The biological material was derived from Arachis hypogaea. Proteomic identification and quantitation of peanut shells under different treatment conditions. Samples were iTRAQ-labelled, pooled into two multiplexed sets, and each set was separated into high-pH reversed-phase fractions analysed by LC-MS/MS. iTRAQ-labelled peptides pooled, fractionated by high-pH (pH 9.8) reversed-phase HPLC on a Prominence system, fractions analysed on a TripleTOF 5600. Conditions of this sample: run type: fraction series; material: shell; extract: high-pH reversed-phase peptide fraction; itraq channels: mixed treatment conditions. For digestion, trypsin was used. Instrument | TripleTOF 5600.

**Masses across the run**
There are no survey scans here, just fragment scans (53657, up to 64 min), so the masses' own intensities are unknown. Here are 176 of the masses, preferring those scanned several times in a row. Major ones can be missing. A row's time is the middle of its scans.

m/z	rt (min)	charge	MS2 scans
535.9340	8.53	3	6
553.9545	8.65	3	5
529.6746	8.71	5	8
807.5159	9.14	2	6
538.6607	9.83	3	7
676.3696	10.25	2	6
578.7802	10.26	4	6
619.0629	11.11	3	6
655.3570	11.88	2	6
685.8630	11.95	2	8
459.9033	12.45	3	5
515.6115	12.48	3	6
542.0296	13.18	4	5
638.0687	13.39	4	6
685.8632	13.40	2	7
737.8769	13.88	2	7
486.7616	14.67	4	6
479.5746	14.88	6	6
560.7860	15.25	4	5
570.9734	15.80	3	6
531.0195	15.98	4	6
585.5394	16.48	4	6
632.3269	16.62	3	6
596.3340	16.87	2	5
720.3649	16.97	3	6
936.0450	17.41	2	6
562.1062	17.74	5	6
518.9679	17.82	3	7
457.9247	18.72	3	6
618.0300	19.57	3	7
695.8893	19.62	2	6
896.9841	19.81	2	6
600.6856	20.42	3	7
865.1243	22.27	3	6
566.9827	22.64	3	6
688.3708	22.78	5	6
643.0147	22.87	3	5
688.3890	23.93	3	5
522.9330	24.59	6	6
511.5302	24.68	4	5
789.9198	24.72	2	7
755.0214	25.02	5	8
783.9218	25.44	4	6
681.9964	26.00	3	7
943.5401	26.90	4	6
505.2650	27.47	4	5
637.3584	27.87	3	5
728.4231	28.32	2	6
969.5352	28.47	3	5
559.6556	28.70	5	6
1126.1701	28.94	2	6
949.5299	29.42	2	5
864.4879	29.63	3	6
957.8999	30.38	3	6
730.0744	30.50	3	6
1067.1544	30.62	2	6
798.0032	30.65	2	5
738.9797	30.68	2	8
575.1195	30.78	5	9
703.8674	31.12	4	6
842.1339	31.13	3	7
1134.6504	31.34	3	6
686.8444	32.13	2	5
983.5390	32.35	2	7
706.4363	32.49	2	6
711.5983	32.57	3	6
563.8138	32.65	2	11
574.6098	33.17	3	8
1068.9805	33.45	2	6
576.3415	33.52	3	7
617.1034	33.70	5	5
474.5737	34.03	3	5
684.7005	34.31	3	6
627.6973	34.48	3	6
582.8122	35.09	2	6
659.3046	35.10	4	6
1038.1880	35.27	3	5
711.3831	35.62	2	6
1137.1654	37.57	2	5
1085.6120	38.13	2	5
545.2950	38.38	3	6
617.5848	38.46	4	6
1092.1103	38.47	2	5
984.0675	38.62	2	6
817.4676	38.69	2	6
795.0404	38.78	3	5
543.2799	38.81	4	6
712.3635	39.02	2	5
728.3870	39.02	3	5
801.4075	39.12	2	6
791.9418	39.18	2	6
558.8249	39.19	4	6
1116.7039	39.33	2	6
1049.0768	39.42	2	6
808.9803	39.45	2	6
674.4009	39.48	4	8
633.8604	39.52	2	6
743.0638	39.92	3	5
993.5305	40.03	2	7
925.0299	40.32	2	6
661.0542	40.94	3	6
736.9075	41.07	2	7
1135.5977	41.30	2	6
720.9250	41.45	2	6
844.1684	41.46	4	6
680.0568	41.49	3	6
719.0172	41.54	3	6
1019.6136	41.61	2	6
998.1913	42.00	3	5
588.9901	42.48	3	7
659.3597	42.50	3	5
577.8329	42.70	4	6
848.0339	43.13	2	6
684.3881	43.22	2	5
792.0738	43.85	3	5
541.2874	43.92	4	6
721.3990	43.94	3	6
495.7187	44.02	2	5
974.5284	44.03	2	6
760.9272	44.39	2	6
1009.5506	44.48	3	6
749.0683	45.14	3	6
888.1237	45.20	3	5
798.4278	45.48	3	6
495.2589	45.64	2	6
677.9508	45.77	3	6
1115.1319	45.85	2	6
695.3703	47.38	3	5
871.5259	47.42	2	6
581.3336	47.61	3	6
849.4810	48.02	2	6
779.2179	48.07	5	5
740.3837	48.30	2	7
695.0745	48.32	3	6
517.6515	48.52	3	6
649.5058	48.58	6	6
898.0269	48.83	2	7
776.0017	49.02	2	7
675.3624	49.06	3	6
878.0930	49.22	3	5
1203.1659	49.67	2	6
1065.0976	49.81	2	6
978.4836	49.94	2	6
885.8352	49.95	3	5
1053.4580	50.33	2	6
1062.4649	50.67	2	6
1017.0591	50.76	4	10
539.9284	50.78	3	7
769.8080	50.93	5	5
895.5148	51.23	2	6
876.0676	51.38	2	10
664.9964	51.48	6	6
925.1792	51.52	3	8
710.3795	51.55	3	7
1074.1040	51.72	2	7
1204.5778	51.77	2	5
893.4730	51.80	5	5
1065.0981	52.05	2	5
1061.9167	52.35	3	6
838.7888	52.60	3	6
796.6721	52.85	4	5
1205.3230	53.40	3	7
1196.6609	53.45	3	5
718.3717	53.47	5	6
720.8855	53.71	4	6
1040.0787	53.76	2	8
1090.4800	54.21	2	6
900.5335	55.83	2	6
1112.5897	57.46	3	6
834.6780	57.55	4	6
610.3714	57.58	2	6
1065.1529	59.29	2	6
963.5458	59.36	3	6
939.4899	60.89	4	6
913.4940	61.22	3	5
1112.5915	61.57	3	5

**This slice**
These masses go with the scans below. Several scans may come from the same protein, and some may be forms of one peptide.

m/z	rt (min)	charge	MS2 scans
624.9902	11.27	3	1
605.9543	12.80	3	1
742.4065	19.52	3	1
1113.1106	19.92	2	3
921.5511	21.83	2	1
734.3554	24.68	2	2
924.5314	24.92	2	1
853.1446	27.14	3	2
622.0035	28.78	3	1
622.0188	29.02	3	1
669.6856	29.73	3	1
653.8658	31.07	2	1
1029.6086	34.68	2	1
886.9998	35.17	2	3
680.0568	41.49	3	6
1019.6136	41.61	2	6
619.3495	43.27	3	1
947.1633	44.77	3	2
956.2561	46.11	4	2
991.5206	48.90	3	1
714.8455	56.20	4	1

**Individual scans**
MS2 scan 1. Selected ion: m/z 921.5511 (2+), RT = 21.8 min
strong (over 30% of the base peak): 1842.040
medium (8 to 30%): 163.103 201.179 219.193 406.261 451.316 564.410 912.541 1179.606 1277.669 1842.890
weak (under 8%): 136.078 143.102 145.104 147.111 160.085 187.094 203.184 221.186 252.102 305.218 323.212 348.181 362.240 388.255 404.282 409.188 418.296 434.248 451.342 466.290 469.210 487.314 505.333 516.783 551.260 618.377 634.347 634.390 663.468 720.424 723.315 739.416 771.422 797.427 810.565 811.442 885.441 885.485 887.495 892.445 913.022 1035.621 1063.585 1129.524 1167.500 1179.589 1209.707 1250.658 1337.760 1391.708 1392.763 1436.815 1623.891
Top hit: [iTRAQ8plex]-TVEHNFFVIK[iTRAQ8plex] - very strong, 99%
Source protein: Pectinesterase (Ahy_A02g009573, A0A445EHF2)
Assignments: [(406.261, "b1"), (409.188, "int(NFF)"), (451.316, "y1"), (487.314, "b2-H2O"), (505.333, "b2"), (516.783, "b6^2"), (564.410, "y2"), (663.468, "y3"), (771.422, "b4"), (885.485, "b5"), (912.541, "prec-H2O^2"), (913.022, "prec-NH3^2"), (1179.606, "b7"), (1337.760, "y8"), (1436.815, "y9")]

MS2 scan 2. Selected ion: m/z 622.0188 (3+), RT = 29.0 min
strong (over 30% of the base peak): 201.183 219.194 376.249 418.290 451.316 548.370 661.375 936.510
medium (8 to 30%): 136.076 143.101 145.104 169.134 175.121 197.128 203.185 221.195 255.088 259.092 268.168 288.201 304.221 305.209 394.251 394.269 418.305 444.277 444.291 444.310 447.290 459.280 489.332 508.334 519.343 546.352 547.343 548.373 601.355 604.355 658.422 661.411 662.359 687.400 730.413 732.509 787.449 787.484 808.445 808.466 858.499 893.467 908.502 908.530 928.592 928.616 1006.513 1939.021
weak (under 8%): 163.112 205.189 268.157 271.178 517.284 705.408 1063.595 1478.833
Top hit: [iTRAQ8plex]-IADTADDAETLGVIR - very strong, 99%
Source protein: hydroxyacylglutathione hydrolase (Ahy_B08g094318, A0A444Y8H8)
Assignments: [(175.121, "y1"), (271.178, "y2-NH3"), (288.201, "y2"), (305.209, "tag ion"), (418.290, "b1"), (444.291, "y4"), (489.332, "b2"), (604.355, "b3"), (658.422, "y6"), (687.400, "b4-H2O"), (705.408, "b4"), (858.499, "y8"), (1006.513, "b7")]

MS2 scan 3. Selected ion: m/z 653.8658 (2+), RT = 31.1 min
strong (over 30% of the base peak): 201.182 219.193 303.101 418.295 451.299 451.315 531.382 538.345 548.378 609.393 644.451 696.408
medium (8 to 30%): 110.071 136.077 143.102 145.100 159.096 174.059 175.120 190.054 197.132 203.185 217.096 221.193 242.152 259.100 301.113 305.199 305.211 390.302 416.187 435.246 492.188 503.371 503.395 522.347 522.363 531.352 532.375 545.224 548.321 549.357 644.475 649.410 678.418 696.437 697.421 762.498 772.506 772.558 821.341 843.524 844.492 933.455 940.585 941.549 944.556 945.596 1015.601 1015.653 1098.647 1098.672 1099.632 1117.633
Top hit: [Acetyl]-MELELTPK[iTRAQ8plex] - very strong, 99%
Source protein: Cupin type-1 domain-containing protein (Ahy_A03g010686, A0A445DN63)
Assignments: [(174.059, "b1"), (303.101, "b2"), (305.211, "tag ion"), (416.187, "b3"), (451.315, "y1"), (531.352, "y2-NH3"), (545.224, "b4"), (548.378, "y2"), (649.410, "y3"), (762.498, "y4")]

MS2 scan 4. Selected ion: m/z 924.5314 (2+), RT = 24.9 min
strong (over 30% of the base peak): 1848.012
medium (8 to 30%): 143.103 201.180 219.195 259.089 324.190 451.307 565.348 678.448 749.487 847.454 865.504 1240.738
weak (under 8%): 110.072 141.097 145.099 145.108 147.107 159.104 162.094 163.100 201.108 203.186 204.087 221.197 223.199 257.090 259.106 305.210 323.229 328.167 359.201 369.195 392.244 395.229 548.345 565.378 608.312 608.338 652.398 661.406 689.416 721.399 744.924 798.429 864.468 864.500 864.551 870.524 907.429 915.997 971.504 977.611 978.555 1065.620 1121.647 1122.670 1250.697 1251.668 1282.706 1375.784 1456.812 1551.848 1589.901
Top hit: [iTRAQ8plex]-STDLGSIFASNK[iTRAQ8plex] - strong, 90%
Source protein: Protein kinase domain-containing protein (Ahy_A10g047996, A0A445B3Z7)
Assignments: [(392.244, "b1"), (548.345, "y2-NH3"), (608.312, "b3"), (652.398, "y3"), (721.399, "b4"), (847.454, "b6-H2O"), (915.997, "prec-NH3^2"), (978.555, "b7"), (1240.738, "y9"), (1456.812, "y11")]

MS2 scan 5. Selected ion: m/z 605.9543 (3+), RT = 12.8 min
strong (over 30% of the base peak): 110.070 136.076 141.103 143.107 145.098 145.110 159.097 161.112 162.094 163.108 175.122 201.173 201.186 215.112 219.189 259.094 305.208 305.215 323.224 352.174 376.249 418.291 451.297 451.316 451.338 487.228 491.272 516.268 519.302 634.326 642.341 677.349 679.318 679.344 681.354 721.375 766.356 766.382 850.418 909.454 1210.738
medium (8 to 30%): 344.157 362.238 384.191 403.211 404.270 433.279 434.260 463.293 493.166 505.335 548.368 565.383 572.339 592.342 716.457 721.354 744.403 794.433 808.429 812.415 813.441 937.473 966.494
Top hit: [iTRAQ8plex]-ADTEESISYGHFR - very strong, 99%
Source protein: EF-hand domain-containing protein (Ahy_A09g041503, A0A445BD01)
Assignments: [(110.070, "imm. H"), (136.076, "imm. Y"), (175.122, "y1"), (305.215, "tag ion"), (376.249, "b1"), (463.293, "a2"), (491.272, "b2"), (516.268, "y4"), (592.342, "b3"), (679.344, "y5"), (721.375, "b4"), (766.356, "y6"), (850.418, "b5"), (966.494, "y8")]

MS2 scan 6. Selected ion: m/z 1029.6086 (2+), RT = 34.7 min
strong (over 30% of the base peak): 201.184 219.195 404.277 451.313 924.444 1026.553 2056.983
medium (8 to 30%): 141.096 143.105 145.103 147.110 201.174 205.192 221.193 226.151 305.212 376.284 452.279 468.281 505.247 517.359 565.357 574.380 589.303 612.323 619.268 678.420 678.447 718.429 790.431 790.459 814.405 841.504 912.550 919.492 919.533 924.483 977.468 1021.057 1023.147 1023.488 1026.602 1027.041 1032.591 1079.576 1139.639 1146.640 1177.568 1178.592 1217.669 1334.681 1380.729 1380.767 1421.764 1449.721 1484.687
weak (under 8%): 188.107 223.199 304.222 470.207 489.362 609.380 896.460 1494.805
Top hit: [iTRAQ8plex]-VLGTDELNAYLNK[iTRAQ8plex] - very strong, 99%
Source protein: Casein kinase II subunit alpha (Ahy_A01g003465, A0A445ETE7)
Assignments: [(305.212, "tag ion"), (376.284, "a1"), (404.277, "b1"), (451.313, "y1"), (489.362, "a2"), (517.359, "b2"), (565.357, "y2"), (574.380, "b3"), (678.447, "y3"), (790.459, "b5"), (841.504, "y4"), (912.550, "y5"), (919.492, "b6"), (1021.057, "prec-NH3^2"), (1026.602, "y6"), (1032.591, "b7"), (1146.640, "b8"), (1217.669, "b9"), (1380.729, "b10")]

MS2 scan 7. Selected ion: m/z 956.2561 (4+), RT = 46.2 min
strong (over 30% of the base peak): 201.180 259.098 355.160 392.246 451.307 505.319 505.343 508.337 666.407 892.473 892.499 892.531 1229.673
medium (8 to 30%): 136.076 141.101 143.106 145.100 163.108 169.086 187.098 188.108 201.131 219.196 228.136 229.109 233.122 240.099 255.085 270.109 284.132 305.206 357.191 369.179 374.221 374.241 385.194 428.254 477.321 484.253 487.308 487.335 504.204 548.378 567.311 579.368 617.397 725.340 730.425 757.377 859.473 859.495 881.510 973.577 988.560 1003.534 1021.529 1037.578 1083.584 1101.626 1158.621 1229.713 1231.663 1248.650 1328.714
Top hit: [iTRAQ8plex]-SIPQEIEGAVEQGETVSDVSDVQVEPESAGK[iTRAQ8plex] - strong, 90%
Source protein: Elongation factor Ts, mitochondrial (EFTS, A0A445D3C0)
Assignments: [(355.160, "int(PQE)"), (392.246, "b1"), (451.307, "y1"), (477.321, "a2"), (487.308, "b2-H2O"), (505.319, "b2"), (508.337, "y2"), (579.368, "y3"), (666.407, "y4"), (730.425, "b4"), (859.473, "b5"), (892.499, "y6"), (1003.534, "y7-H2O"), (1021.529, "y7"), (1083.584, "b7-H2O"), (1101.626, "b7"), (1158.621, "b8"), (1229.673, "b9"), (1231.663, "y9-NH3"), (1248.650, "y9"), (1328.714, "b10")]

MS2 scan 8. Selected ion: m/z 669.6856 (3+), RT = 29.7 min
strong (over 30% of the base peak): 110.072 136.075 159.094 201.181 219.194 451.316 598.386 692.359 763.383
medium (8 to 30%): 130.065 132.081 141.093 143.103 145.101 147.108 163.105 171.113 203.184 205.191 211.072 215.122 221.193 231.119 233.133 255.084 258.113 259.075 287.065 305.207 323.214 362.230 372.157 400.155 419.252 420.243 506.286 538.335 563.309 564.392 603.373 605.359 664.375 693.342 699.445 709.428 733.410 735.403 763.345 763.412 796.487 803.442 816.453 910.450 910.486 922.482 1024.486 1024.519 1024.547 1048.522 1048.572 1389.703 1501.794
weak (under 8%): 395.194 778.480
Top hit: [iTRAQ8plex]-GGSGEAFNWAQFK[iTRAQ8plex] - very strong, 99%
Source protein: phosphoribosylanthranilate isomerase (Ahy_B10g102586, A0A444X2D7)
Assignments: [(159.094, "imm. W"), (362.230, "b1"), (419.252, "b2"), (451.316, "y1"), (506.286, "b3"), (563.309, "b4"), (598.386, "y2"), (692.359, "b5"), (709.428, "y3-NH3"), (763.383, "b6"), (910.450, "b7"), (1024.486, "b8"), (1501.794, "y10")]

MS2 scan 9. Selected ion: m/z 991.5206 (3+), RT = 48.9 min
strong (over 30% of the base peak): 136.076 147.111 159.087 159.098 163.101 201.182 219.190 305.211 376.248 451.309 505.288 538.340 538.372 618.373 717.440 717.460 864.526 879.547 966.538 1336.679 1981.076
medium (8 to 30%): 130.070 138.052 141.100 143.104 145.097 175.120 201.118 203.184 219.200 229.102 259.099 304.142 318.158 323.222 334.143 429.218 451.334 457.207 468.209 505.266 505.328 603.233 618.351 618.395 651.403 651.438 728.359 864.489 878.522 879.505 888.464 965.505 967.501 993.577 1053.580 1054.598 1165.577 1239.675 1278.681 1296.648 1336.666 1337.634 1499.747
Top hit: [iTRAQ8plex]-AEIVFEGDGGGYYAWSSPMLSK[iTRAQ8plex] - very strong, 99%
Source protein: a variant or close relative of Cupin type-1 domain-containing protein (Ahy_A03g010686, A0A445DN63)
Assignments: [(136.076, "imm. Y"), (305.211, "tag ion"), (376.248, "b1"), (451.309, "y1"), (505.288, "b2"), (538.340, "y2"), (618.373, "b3"), (651.438, "y3"), (717.440, "b4"), (864.526, "b5"), (879.505, "y5"), (966.538, "y6"), (1053.580, "y7"), (1165.577, "b8"), (1239.675, "y8"), (1336.666, "b11"), (1499.747, "b12")]

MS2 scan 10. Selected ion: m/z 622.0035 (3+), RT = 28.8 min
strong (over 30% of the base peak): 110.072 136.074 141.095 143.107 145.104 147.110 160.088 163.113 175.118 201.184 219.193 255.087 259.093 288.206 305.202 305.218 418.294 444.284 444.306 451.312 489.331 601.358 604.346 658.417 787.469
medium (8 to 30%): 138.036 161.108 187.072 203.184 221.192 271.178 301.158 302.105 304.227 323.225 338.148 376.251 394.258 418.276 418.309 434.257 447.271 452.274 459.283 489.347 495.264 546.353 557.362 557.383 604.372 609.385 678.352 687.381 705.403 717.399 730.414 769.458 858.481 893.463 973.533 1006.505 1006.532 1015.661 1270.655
The same precursor as scan 2 and at about the same time. The peaks in common include scan 2's b1, b2, b4, b7, y1, y2, y4 and y6.
Top hit: [iTRAQ8plex]-IADTADDAETLGVIR - very strong, 99%
Source protein: hydroxyacylglutathione hydrolase (Ahy_B08g094318, A0A444Y8H8)
Assignments: [(175.118, "y1"), (271.178, "y2-NH3"), (288.206, "y2"), (418.294, "b1"), (444.284, "y4"), (489.331, "b2"), (557.383, "y5"), (604.372, "b3"), (658.417, "y6"), (705.403, "b4"), (769.458, "y7-H2O"), (787.469, "y7"), (973.533, "y9"), (1006.505, "b7")]

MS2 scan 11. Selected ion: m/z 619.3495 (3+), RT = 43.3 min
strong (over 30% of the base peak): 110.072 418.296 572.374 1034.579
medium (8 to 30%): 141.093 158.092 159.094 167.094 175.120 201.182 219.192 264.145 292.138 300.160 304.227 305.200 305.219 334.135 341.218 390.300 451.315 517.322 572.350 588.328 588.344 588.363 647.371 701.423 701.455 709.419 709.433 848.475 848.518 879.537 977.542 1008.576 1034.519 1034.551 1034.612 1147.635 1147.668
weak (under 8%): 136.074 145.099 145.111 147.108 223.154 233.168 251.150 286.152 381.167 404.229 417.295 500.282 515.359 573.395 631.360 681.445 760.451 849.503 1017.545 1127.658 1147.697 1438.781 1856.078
Top hit: [iTRAQ8plex]-LPGHLGEFLALTGAR - very strong, 99%
Source protein: 3-hydroxyisobutyryl-CoA hydrolase (Ahy_A10g050669, A0A445BA00)
Assignments: [(110.072, "imm. H"), (158.092, "y1-NH3"), (175.120, "y1"), (223.154, "int(HL-CO)"), (251.150, "int(HL)"), (286.152, "y3-NH3"), (292.138, "int(PGH)"), (390.300, "a1"), (404.229, "y4"), (418.296, "b1"), (500.282, "y5-NH3"), (515.359, "b2"), (572.374, "b3"), (588.344, "y6"), (701.423, "y7"), (709.433, "b4"), (879.537, "b6"), (977.542, "y9"), (1008.576, "b7"), (1017.545, "y10-NH3"), (1034.551, "y10"), (1147.635, "y11"), (1438.781, "y14"), (1856.078, "prec")]

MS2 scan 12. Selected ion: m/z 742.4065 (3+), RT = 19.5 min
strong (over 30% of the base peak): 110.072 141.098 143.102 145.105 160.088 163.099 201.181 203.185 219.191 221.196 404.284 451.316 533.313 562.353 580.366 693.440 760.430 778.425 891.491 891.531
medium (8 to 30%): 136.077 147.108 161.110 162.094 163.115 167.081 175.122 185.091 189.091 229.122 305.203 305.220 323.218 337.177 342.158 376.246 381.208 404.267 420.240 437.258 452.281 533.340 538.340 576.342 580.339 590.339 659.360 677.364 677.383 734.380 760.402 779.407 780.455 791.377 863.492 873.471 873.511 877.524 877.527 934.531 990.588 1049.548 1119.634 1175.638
Top hit: [iTRAQ8plex]-VEGSTLVEGDGPSLEK[iTRAQ8plex] - very strong, 99%
Source protein: SAP domain-containing protein (Ahy_B03g063458, A0A444ZXE2)
Assignments: [(404.284, "b1"), (451.316, "y1"), (533.313, "b2"), (562.353, "a3"), (580.366, "y2"), (590.339, "b3"), (659.360, "b4-H2O"), (677.383, "b4"), (693.440, "y3"), (760.402, "b5-H2O"), (778.425, "b5"), (873.511, "b6-H2O"), (877.527, "y5"), (990.588, "b7"), (1119.634, "b8")]

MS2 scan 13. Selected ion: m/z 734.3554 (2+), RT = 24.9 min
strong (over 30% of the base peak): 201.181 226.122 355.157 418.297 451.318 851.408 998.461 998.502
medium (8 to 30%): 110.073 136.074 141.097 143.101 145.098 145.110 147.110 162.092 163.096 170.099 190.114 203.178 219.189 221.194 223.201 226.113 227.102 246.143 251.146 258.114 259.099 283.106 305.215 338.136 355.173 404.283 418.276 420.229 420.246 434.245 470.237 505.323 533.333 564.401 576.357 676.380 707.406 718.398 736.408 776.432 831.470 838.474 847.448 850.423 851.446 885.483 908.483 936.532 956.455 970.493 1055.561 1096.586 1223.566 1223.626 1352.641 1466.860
Top hit: [iTRAQ8plex]-ISAC[Carbamidomethyl]DFPQEP - very strong, 99%
Source protein: Rhamnogalacturonase A/B/Epimerase-like pectate lyase domain-containing protein (Ahy_A04g018112, A0A445DCW4)
Assignments: [(227.102, "y2-H2O"), (355.157, "y3-H2O"), (418.297, "b1"), (505.323, "b2"), (576.357, "b3"), (718.398, "b4-H2O"), (736.408, "b4"), (851.408, "b5"), (970.493, "a6"), (998.502, "b6"), (1223.626, "b8"), (1352.641, "b9")]

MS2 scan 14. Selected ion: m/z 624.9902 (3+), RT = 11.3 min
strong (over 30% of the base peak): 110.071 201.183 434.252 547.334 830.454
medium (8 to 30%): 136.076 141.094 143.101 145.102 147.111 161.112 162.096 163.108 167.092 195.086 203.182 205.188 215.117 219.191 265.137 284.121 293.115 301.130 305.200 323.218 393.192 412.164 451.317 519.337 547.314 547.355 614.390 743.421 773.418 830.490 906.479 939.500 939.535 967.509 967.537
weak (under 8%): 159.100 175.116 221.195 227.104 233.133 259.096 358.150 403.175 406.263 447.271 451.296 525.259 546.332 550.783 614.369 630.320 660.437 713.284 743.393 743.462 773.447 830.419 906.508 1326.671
Top hit: [iTRAQ8plex]-ELPEGHYEYK[iTRAQ8plex] - very strong, 99%
Source protein: Dual specificity protein phosphatase 4 (Ahy_A09g042676, A0A445BGJ5)
Assignments: [(110.071, "imm. H"), (136.076, "imm. Y"), (167.092, "int(GH-CO)"), (195.086, "int(GH)"), (227.104, "int(PE)"), (284.121, "int(PEG)"), (293.115, "int(YE)"), (301.130, "int(HY)"), (358.150, "int(GHY)"), (406.263, "a1"), (434.252, "b1"), (451.317, "y1"), (519.337, "a2"), (547.334, "b2"), (550.783, "y6^2"), (614.390, "y2"), (630.320, "b8^2"), (713.284, "int(PEGHYE)"), (743.421, "y3"), (773.447, "b4"), (830.454, "b5"), (906.479, "y4"), (967.509, "b6"), (1326.671, "y8")]

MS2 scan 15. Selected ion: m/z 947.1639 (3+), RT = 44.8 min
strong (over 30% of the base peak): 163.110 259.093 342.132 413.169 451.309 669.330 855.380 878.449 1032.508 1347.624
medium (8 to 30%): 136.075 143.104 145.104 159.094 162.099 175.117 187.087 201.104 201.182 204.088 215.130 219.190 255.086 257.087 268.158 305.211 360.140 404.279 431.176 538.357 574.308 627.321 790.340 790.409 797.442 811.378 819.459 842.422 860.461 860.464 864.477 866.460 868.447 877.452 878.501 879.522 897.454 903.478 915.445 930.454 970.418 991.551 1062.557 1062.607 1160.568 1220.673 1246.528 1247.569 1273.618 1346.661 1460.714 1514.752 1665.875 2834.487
Top hit: [iTRAQ8plex]-GEQSTALATATGSSLQELSEWNVR - strong, 90%
Source protein: Uric acid degradation bifunctional protein TTL (DS421_19g643820, A0A6B9V524)
Assignments: [(159.094, "imm. W"), (175.117, "y1"), (305.211, "tag ion"), (574.308, "y4"), (878.449, "b6"), (903.478, "y7"), (991.551, "b7"), (1032.508, "y8"), (1062.557, "b8"), (1160.568, "y9")]

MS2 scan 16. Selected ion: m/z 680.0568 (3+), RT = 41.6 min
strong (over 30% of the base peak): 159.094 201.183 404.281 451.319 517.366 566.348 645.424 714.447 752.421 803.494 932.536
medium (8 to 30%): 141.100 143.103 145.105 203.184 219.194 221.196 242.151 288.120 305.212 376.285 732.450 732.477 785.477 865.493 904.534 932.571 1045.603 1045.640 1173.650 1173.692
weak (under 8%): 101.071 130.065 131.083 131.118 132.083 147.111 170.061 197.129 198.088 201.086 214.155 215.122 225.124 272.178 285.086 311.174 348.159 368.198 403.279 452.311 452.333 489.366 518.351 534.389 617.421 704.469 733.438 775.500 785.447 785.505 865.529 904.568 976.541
Top hit: [iTRAQ8plex]-VLQSAELQLWDK[iTRAQ8plex] - very strong, 99%
Source protein: Legume lectin domain-containing protein (Ahy_B09g098981, A0A444XSK8)
Assignments: [(101.071, "imm. Q"), (159.094, "imm. W"), (201.086, "int(AE)"), (214.155, "int(LQ-CO)"), (242.151, "int(LQ)"), (288.120, "int(SAE)"), (305.212, "tag ion"), (368.198, "y3-NH3^2"), (376.285, "a1"), (404.281, "b1"), (451.319, "y1"), (489.366, "a2"), (517.366, "b2"), (566.348, "y2"), (617.421, "a3"), (645.424, "b3"), (714.447, "b4-H2O"), (732.450, "b4"), (752.421, "y3"), (775.500, "a5"), (785.477, "b5-H2O"), (803.494, "b5"), (865.493, "y4"), (904.534, "a6"), (932.536, "b6"), (976.541, "y5-NH3"), (1045.603, "b7"), (1173.692, "b8")]

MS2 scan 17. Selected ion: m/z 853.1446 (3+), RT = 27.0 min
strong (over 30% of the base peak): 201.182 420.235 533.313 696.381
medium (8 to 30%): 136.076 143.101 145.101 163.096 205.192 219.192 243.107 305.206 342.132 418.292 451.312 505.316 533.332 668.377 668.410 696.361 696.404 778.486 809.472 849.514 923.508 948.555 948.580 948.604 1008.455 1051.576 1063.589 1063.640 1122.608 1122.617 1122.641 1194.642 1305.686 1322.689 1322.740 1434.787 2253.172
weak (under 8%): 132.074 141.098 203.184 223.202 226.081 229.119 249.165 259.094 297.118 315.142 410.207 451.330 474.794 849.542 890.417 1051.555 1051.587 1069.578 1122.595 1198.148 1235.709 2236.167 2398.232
Top hit: [iTRAQ8plex]-DLYINQAIQMDVAGNRK[iTRAQ8plex] - very strong, 99%
Source protein: 40S ribosomal protein S7 (Ahy_A04g017107, A0A445DA11)
Assignments: [(136.076, "imm. Y"), (243.107, "int(AGN)"), (420.235, "b1"), (451.312, "y1"), (474.794, "y6^2"), (505.316, "a2"), (533.332, "b2"), (668.377, "a3"), (696.381, "b3"), (778.486, "y4"), (809.472, "b4"), (849.514, "y5"), (923.508, "b5"), (948.580, "y6"), (1051.576, "b6"), (1063.589, "y7"), (1069.578, "y16^2"), (1122.608, "b7"), (1194.642, "y8"), (1235.709, "b8"), (1305.686, "y9-NH3"), (1322.740, "y9")]

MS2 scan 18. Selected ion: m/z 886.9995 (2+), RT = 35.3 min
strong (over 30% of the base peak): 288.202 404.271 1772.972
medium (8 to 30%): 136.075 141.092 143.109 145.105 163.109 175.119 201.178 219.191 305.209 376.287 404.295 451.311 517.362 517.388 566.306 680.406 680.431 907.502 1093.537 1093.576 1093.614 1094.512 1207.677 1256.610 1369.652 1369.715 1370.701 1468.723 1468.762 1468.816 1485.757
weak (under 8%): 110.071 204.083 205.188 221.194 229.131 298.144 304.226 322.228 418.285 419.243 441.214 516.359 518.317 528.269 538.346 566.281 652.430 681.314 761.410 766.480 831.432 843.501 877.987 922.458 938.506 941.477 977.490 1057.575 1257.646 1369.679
Top hit: [iTRAQ8plex]-VLYPTLTDYDIR - very strong, 99%
Source protein: Casein kinase II subunit alpha (Ahy_A01g003465, A0A445ETE7)
Assignments: [(136.075, "imm. Y"), (175.119, "y1"), (288.202, "y2"), (305.209, "tag ion"), (376.287, "a1"), (404.271, "b1"), (517.362, "b2"), (566.281, "y4"), (652.430, "a3"), (680.431, "b3"), (681.314, "y5"), (877.987, "prec-H2O^2"), (1093.537, "y9"), (1207.677, "b8"), (1256.610, "y10"), (1369.715, "y11"), (1485.757, "b10"), (1772.972, "prec")]

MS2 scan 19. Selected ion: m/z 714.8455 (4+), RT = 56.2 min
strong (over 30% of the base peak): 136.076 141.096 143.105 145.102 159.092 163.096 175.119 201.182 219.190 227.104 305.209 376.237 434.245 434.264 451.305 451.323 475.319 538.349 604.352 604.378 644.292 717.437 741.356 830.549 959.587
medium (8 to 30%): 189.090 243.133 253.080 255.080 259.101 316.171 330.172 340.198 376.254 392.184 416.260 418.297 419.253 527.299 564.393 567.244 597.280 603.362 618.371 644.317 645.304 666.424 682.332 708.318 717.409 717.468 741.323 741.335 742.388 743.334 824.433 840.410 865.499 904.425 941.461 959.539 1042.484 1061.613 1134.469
Top hit: [iTRAQ8plex]-AVEILEAYEGTLEDDYPPENER - strong, 90%
Source protein: N-alpha-acetyltransferase (Ahy_A09g046590, A0A445BQD0)
Assignments: [(136.076, "imm. Y"), (175.119, "y1"), (376.254, "b1"), (475.319, "b2"), (567.244, "int(PPENE)"), (604.352, "b3"), (644.292, "y5"), (717.437, "b4"), (741.356, "y6"), (904.425, "y7"), (959.587, "b6"), (1134.469, "y9")]

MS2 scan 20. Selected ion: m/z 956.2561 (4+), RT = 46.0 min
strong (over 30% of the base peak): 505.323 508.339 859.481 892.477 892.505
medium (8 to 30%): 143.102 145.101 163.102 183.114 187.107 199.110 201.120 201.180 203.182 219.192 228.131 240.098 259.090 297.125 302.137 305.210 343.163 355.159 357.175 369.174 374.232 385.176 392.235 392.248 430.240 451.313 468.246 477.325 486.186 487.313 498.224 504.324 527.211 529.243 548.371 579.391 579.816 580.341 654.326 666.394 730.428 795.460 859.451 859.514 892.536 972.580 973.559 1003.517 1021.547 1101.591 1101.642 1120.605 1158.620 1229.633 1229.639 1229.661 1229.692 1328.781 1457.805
The same precursor as scan 7 and at about the same time. Shared peaks include that scan's b4, b5, b8, b9, y1, y2, y6 and y7.
Top hit: [iTRAQ8plex]-SIPQEIEGAVEQGETVSDVSDVQVEPESAGK[iTRAQ8plex] - very strong, 99%
Source protein: Elongation factor Ts, mitochondrial (EFTS, A0A445D3C0)
Assignments: [(187.107, "int(VS)"), (305.210, "tag ion"), (343.163, "int(DVQ)"), (355.159, "int(PQE)"), (357.175, "int(VEQ)"), (392.248, "b1"), (451.313, "y1"), (468.246, "int(IPQE)"), (477.325, "a2"), (487.313, "b2-H2O"), (505.323, "b2"), (508.339, "y2"), (730.428, "b4"), (795.460, "y5"), (859.481, "b5"), (892.505, "y6"), (972.580, "b6"), (1003.517, "y7-H2O"), (1021.547, "y7"), (1101.591, "b7"), (1120.605, "y8"), (1158.620, "b8"), (1229.661, "b9"), (1457.805, "b11")]

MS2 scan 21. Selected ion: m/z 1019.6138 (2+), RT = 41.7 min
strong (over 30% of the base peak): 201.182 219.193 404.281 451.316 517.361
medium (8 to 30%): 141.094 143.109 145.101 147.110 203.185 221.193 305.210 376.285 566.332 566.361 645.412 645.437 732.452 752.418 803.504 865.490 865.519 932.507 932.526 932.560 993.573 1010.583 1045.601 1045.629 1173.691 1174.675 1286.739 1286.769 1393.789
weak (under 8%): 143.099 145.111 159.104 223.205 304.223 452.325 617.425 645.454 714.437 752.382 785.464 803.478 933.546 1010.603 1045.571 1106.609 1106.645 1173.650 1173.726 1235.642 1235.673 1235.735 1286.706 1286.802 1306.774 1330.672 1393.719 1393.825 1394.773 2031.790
The same neutral mass as scan 16, in a different charge state and at about the same time. Shared peaks include that scan's b2, b3, b4, b5, b6, b8, y1 and y3.
Top hit: [iTRAQ8plex]-VLQSAELQLWDK[iTRAQ8plex] - very strong, 99%
Source protein: Legume lectin domain-containing protein (Ahy_B09g098981, A0A444XSK8)
Assignments: [(305.210, "tag ion"), (376.285, "a1"), (404.281, "b1"), (451.316, "y1"), (517.361, "b2"), (617.425, "a3"), (645.412, "b3"), (714.437, "b4-H2O"), (732.452, "b4"), (752.418, "y3"), (803.504, "b5"), (865.519, "y4"), (932.526, "b6"), (993.573, "y5"), (1010.583, "prec-H2O^2"), (1045.629, "b7"), (1106.645, "y6"), (1173.691, "b8"), (1235.673, "y7"), (1286.769, "b9"), (1393.789, "y9")]

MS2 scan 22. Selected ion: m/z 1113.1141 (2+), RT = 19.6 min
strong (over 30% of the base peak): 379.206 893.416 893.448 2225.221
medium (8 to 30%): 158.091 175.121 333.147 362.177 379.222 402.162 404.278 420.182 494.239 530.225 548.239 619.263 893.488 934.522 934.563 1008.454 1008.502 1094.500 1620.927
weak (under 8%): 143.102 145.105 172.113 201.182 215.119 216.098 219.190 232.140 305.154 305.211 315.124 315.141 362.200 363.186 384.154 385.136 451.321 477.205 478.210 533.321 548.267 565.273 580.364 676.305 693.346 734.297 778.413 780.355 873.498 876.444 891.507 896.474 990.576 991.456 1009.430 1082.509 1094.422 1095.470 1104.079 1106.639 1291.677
Same neutral mass as scan 12, in a different charge state and at about the same time. Recurring here: that scan's b1, b2, b5, b7, y1 and y2.
Top hit: [iTRAQ8plex]-VEGSTLVEGDGPSLEK[iTRAQ8plex] - strong, 90%
Source protein: SAP domain-containing protein (Ahy_B03g063458, A0A444ZXE2)
Assignments: [(305.211, "tag ion"), (404.278, "b1"), (451.321, "y1"), (533.321, "b2"), (580.364, "y2"), (778.413, "b5"), (873.498, "b6-H2O"), (891.507, "b6"), (934.563, "y6"), (990.576, "b7"), (1291.677, "b10"), (2225.221, "prec")]

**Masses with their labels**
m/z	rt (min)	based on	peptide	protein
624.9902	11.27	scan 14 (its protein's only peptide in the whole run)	[iTRAQ8plex]-ELPEGHYEYK[iTRAQ8plex]	Dual specificity protein phosphatase 4 (A0A445BGJ5) (rests on one peptide)
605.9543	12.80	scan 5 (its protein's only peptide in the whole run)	[iTRAQ8plex]-ADTEESISYGHFR	EF-hand domain-containing protein (A0A445BD01) (rests on one peptide)
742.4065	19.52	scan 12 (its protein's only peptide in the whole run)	[iTRAQ8plex]-VEGSTLVEGDGPSLEK[iTRAQ8plex]	SAP domain-containing protein (A0A444ZXE2) (rests on one peptide)
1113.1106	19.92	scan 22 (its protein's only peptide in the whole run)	[iTRAQ8plex]-VEGSTLVEGDGPSLEK[iTRAQ8plex]	SAP domain-containing protein (A0A444ZXE2) (rests on one peptide)
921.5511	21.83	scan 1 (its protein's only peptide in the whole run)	[iTRAQ8plex]-TVEHNFFVIK[iTRAQ8plex]	Pectinesterase (A0A445EHF2) (rests on one peptide)
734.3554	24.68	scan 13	[iTRAQ8plex]-ISAC[Carbamidomethyl]DFPQEP	Rhamnogalacturonase A/B/Epimerase-like pectate lyase domain-containing protein (A0A445DCW4)
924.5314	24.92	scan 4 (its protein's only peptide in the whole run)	[iTRAQ8plex]-STDLGSIFASNK[iTRAQ8plex]	Protein kinase domain-containing protein (A0A445B3Z7) (rests on one peptide)
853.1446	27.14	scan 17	[iTRAQ8plex]-DLYINQAIQMDVAGNRK[iTRAQ8plex]	40S ribosomal protein S7 (A0A445DA11)
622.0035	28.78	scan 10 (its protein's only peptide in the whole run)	[iTRAQ8plex]-IADTADDAETLGVIR	hydroxyacylglutathione hydrolase (A0A444Y8H8) (rests on one peptide)
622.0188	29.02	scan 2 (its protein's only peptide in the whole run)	[iTRAQ8plex]-IADTADDAETLGVIR	hydroxyacylglutathione hydrolase (A0A444Y8H8) (rests on one peptide)
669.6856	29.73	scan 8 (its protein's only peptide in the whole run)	[iTRAQ8plex]-GGSGEAFNWAQFK[iTRAQ8plex]	phosphoribosylanthranilate isomerase (A0A444X2D7) (rests on one peptide)
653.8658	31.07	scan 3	[Acetyl]-MELELTPK[iTRAQ8plex]	Cupin type-1 domain-containing protein (A0A445DN63)
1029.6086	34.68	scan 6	[iTRAQ8plex]-VLGTDELNAYLNK[iTRAQ8plex]	Casein kinase II subunit alpha (A0A445ETE7)
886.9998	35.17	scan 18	[iTRAQ8plex]-VLYPTLTDYDIR	Casein kinase II subunit alpha (A0A445ETE7)
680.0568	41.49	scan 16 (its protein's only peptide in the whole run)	[iTRAQ8plex]-VLQSAELQLWDK[iTRAQ8plex]	Legume lectin domain-containing protein (A0A444XSK8) (rests on one peptide)
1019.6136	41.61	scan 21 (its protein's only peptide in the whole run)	[iTRAQ8plex]-VLQSAELQLWDK[iTRAQ8plex]	Legume lectin domain-containing protein (A0A444XSK8) (rests on one peptide)
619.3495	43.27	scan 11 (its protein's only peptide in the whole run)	[iTRAQ8plex]-LPGHLGEFLALTGAR	3-hydroxyisobutyryl-CoA hydrolase (A0A445BA00) (rests on one peptide)
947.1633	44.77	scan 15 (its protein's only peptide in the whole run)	[iTRAQ8plex]-GEQSTALATATGSSLQELSEWNVR	Uric acid degradation bifunctional protein TTL (A0A6B9V524) (rests on one peptide)
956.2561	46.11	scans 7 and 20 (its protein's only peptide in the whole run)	[iTRAQ8plex]-SIPQEIEGAVEQGETVSDVSDVQVEPESAGK[iTRAQ8plex]	EFTS (rests on one peptide)
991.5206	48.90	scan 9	[iTRAQ8plex]-AEIVFEGDGGGYYAWSSPMLSK[iTRAQ8plex]	a variant or close relative of Cupin type-1 domain-containing protein (A0A445DN63)
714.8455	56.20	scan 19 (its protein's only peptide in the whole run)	[iTRAQ8plex]-AVEILEAYEGTLEDDYPPENER	N-alpha-acetyltransferase (A0A445BQD0) (rests on one peptide)

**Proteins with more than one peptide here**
- Scans 3 and 9: 2 peptides of Cupin type-1 domain-containing protein (Ahy_A03g010686, A0A445DN63) or of its close relatives.
- Scans 6 and 18: 2 peptides of Casein kinase II subunit alpha (Ahy_A01g003465, A0A445ETE7). These scans cover residues 198-209 and 345-357 of its 435 residues.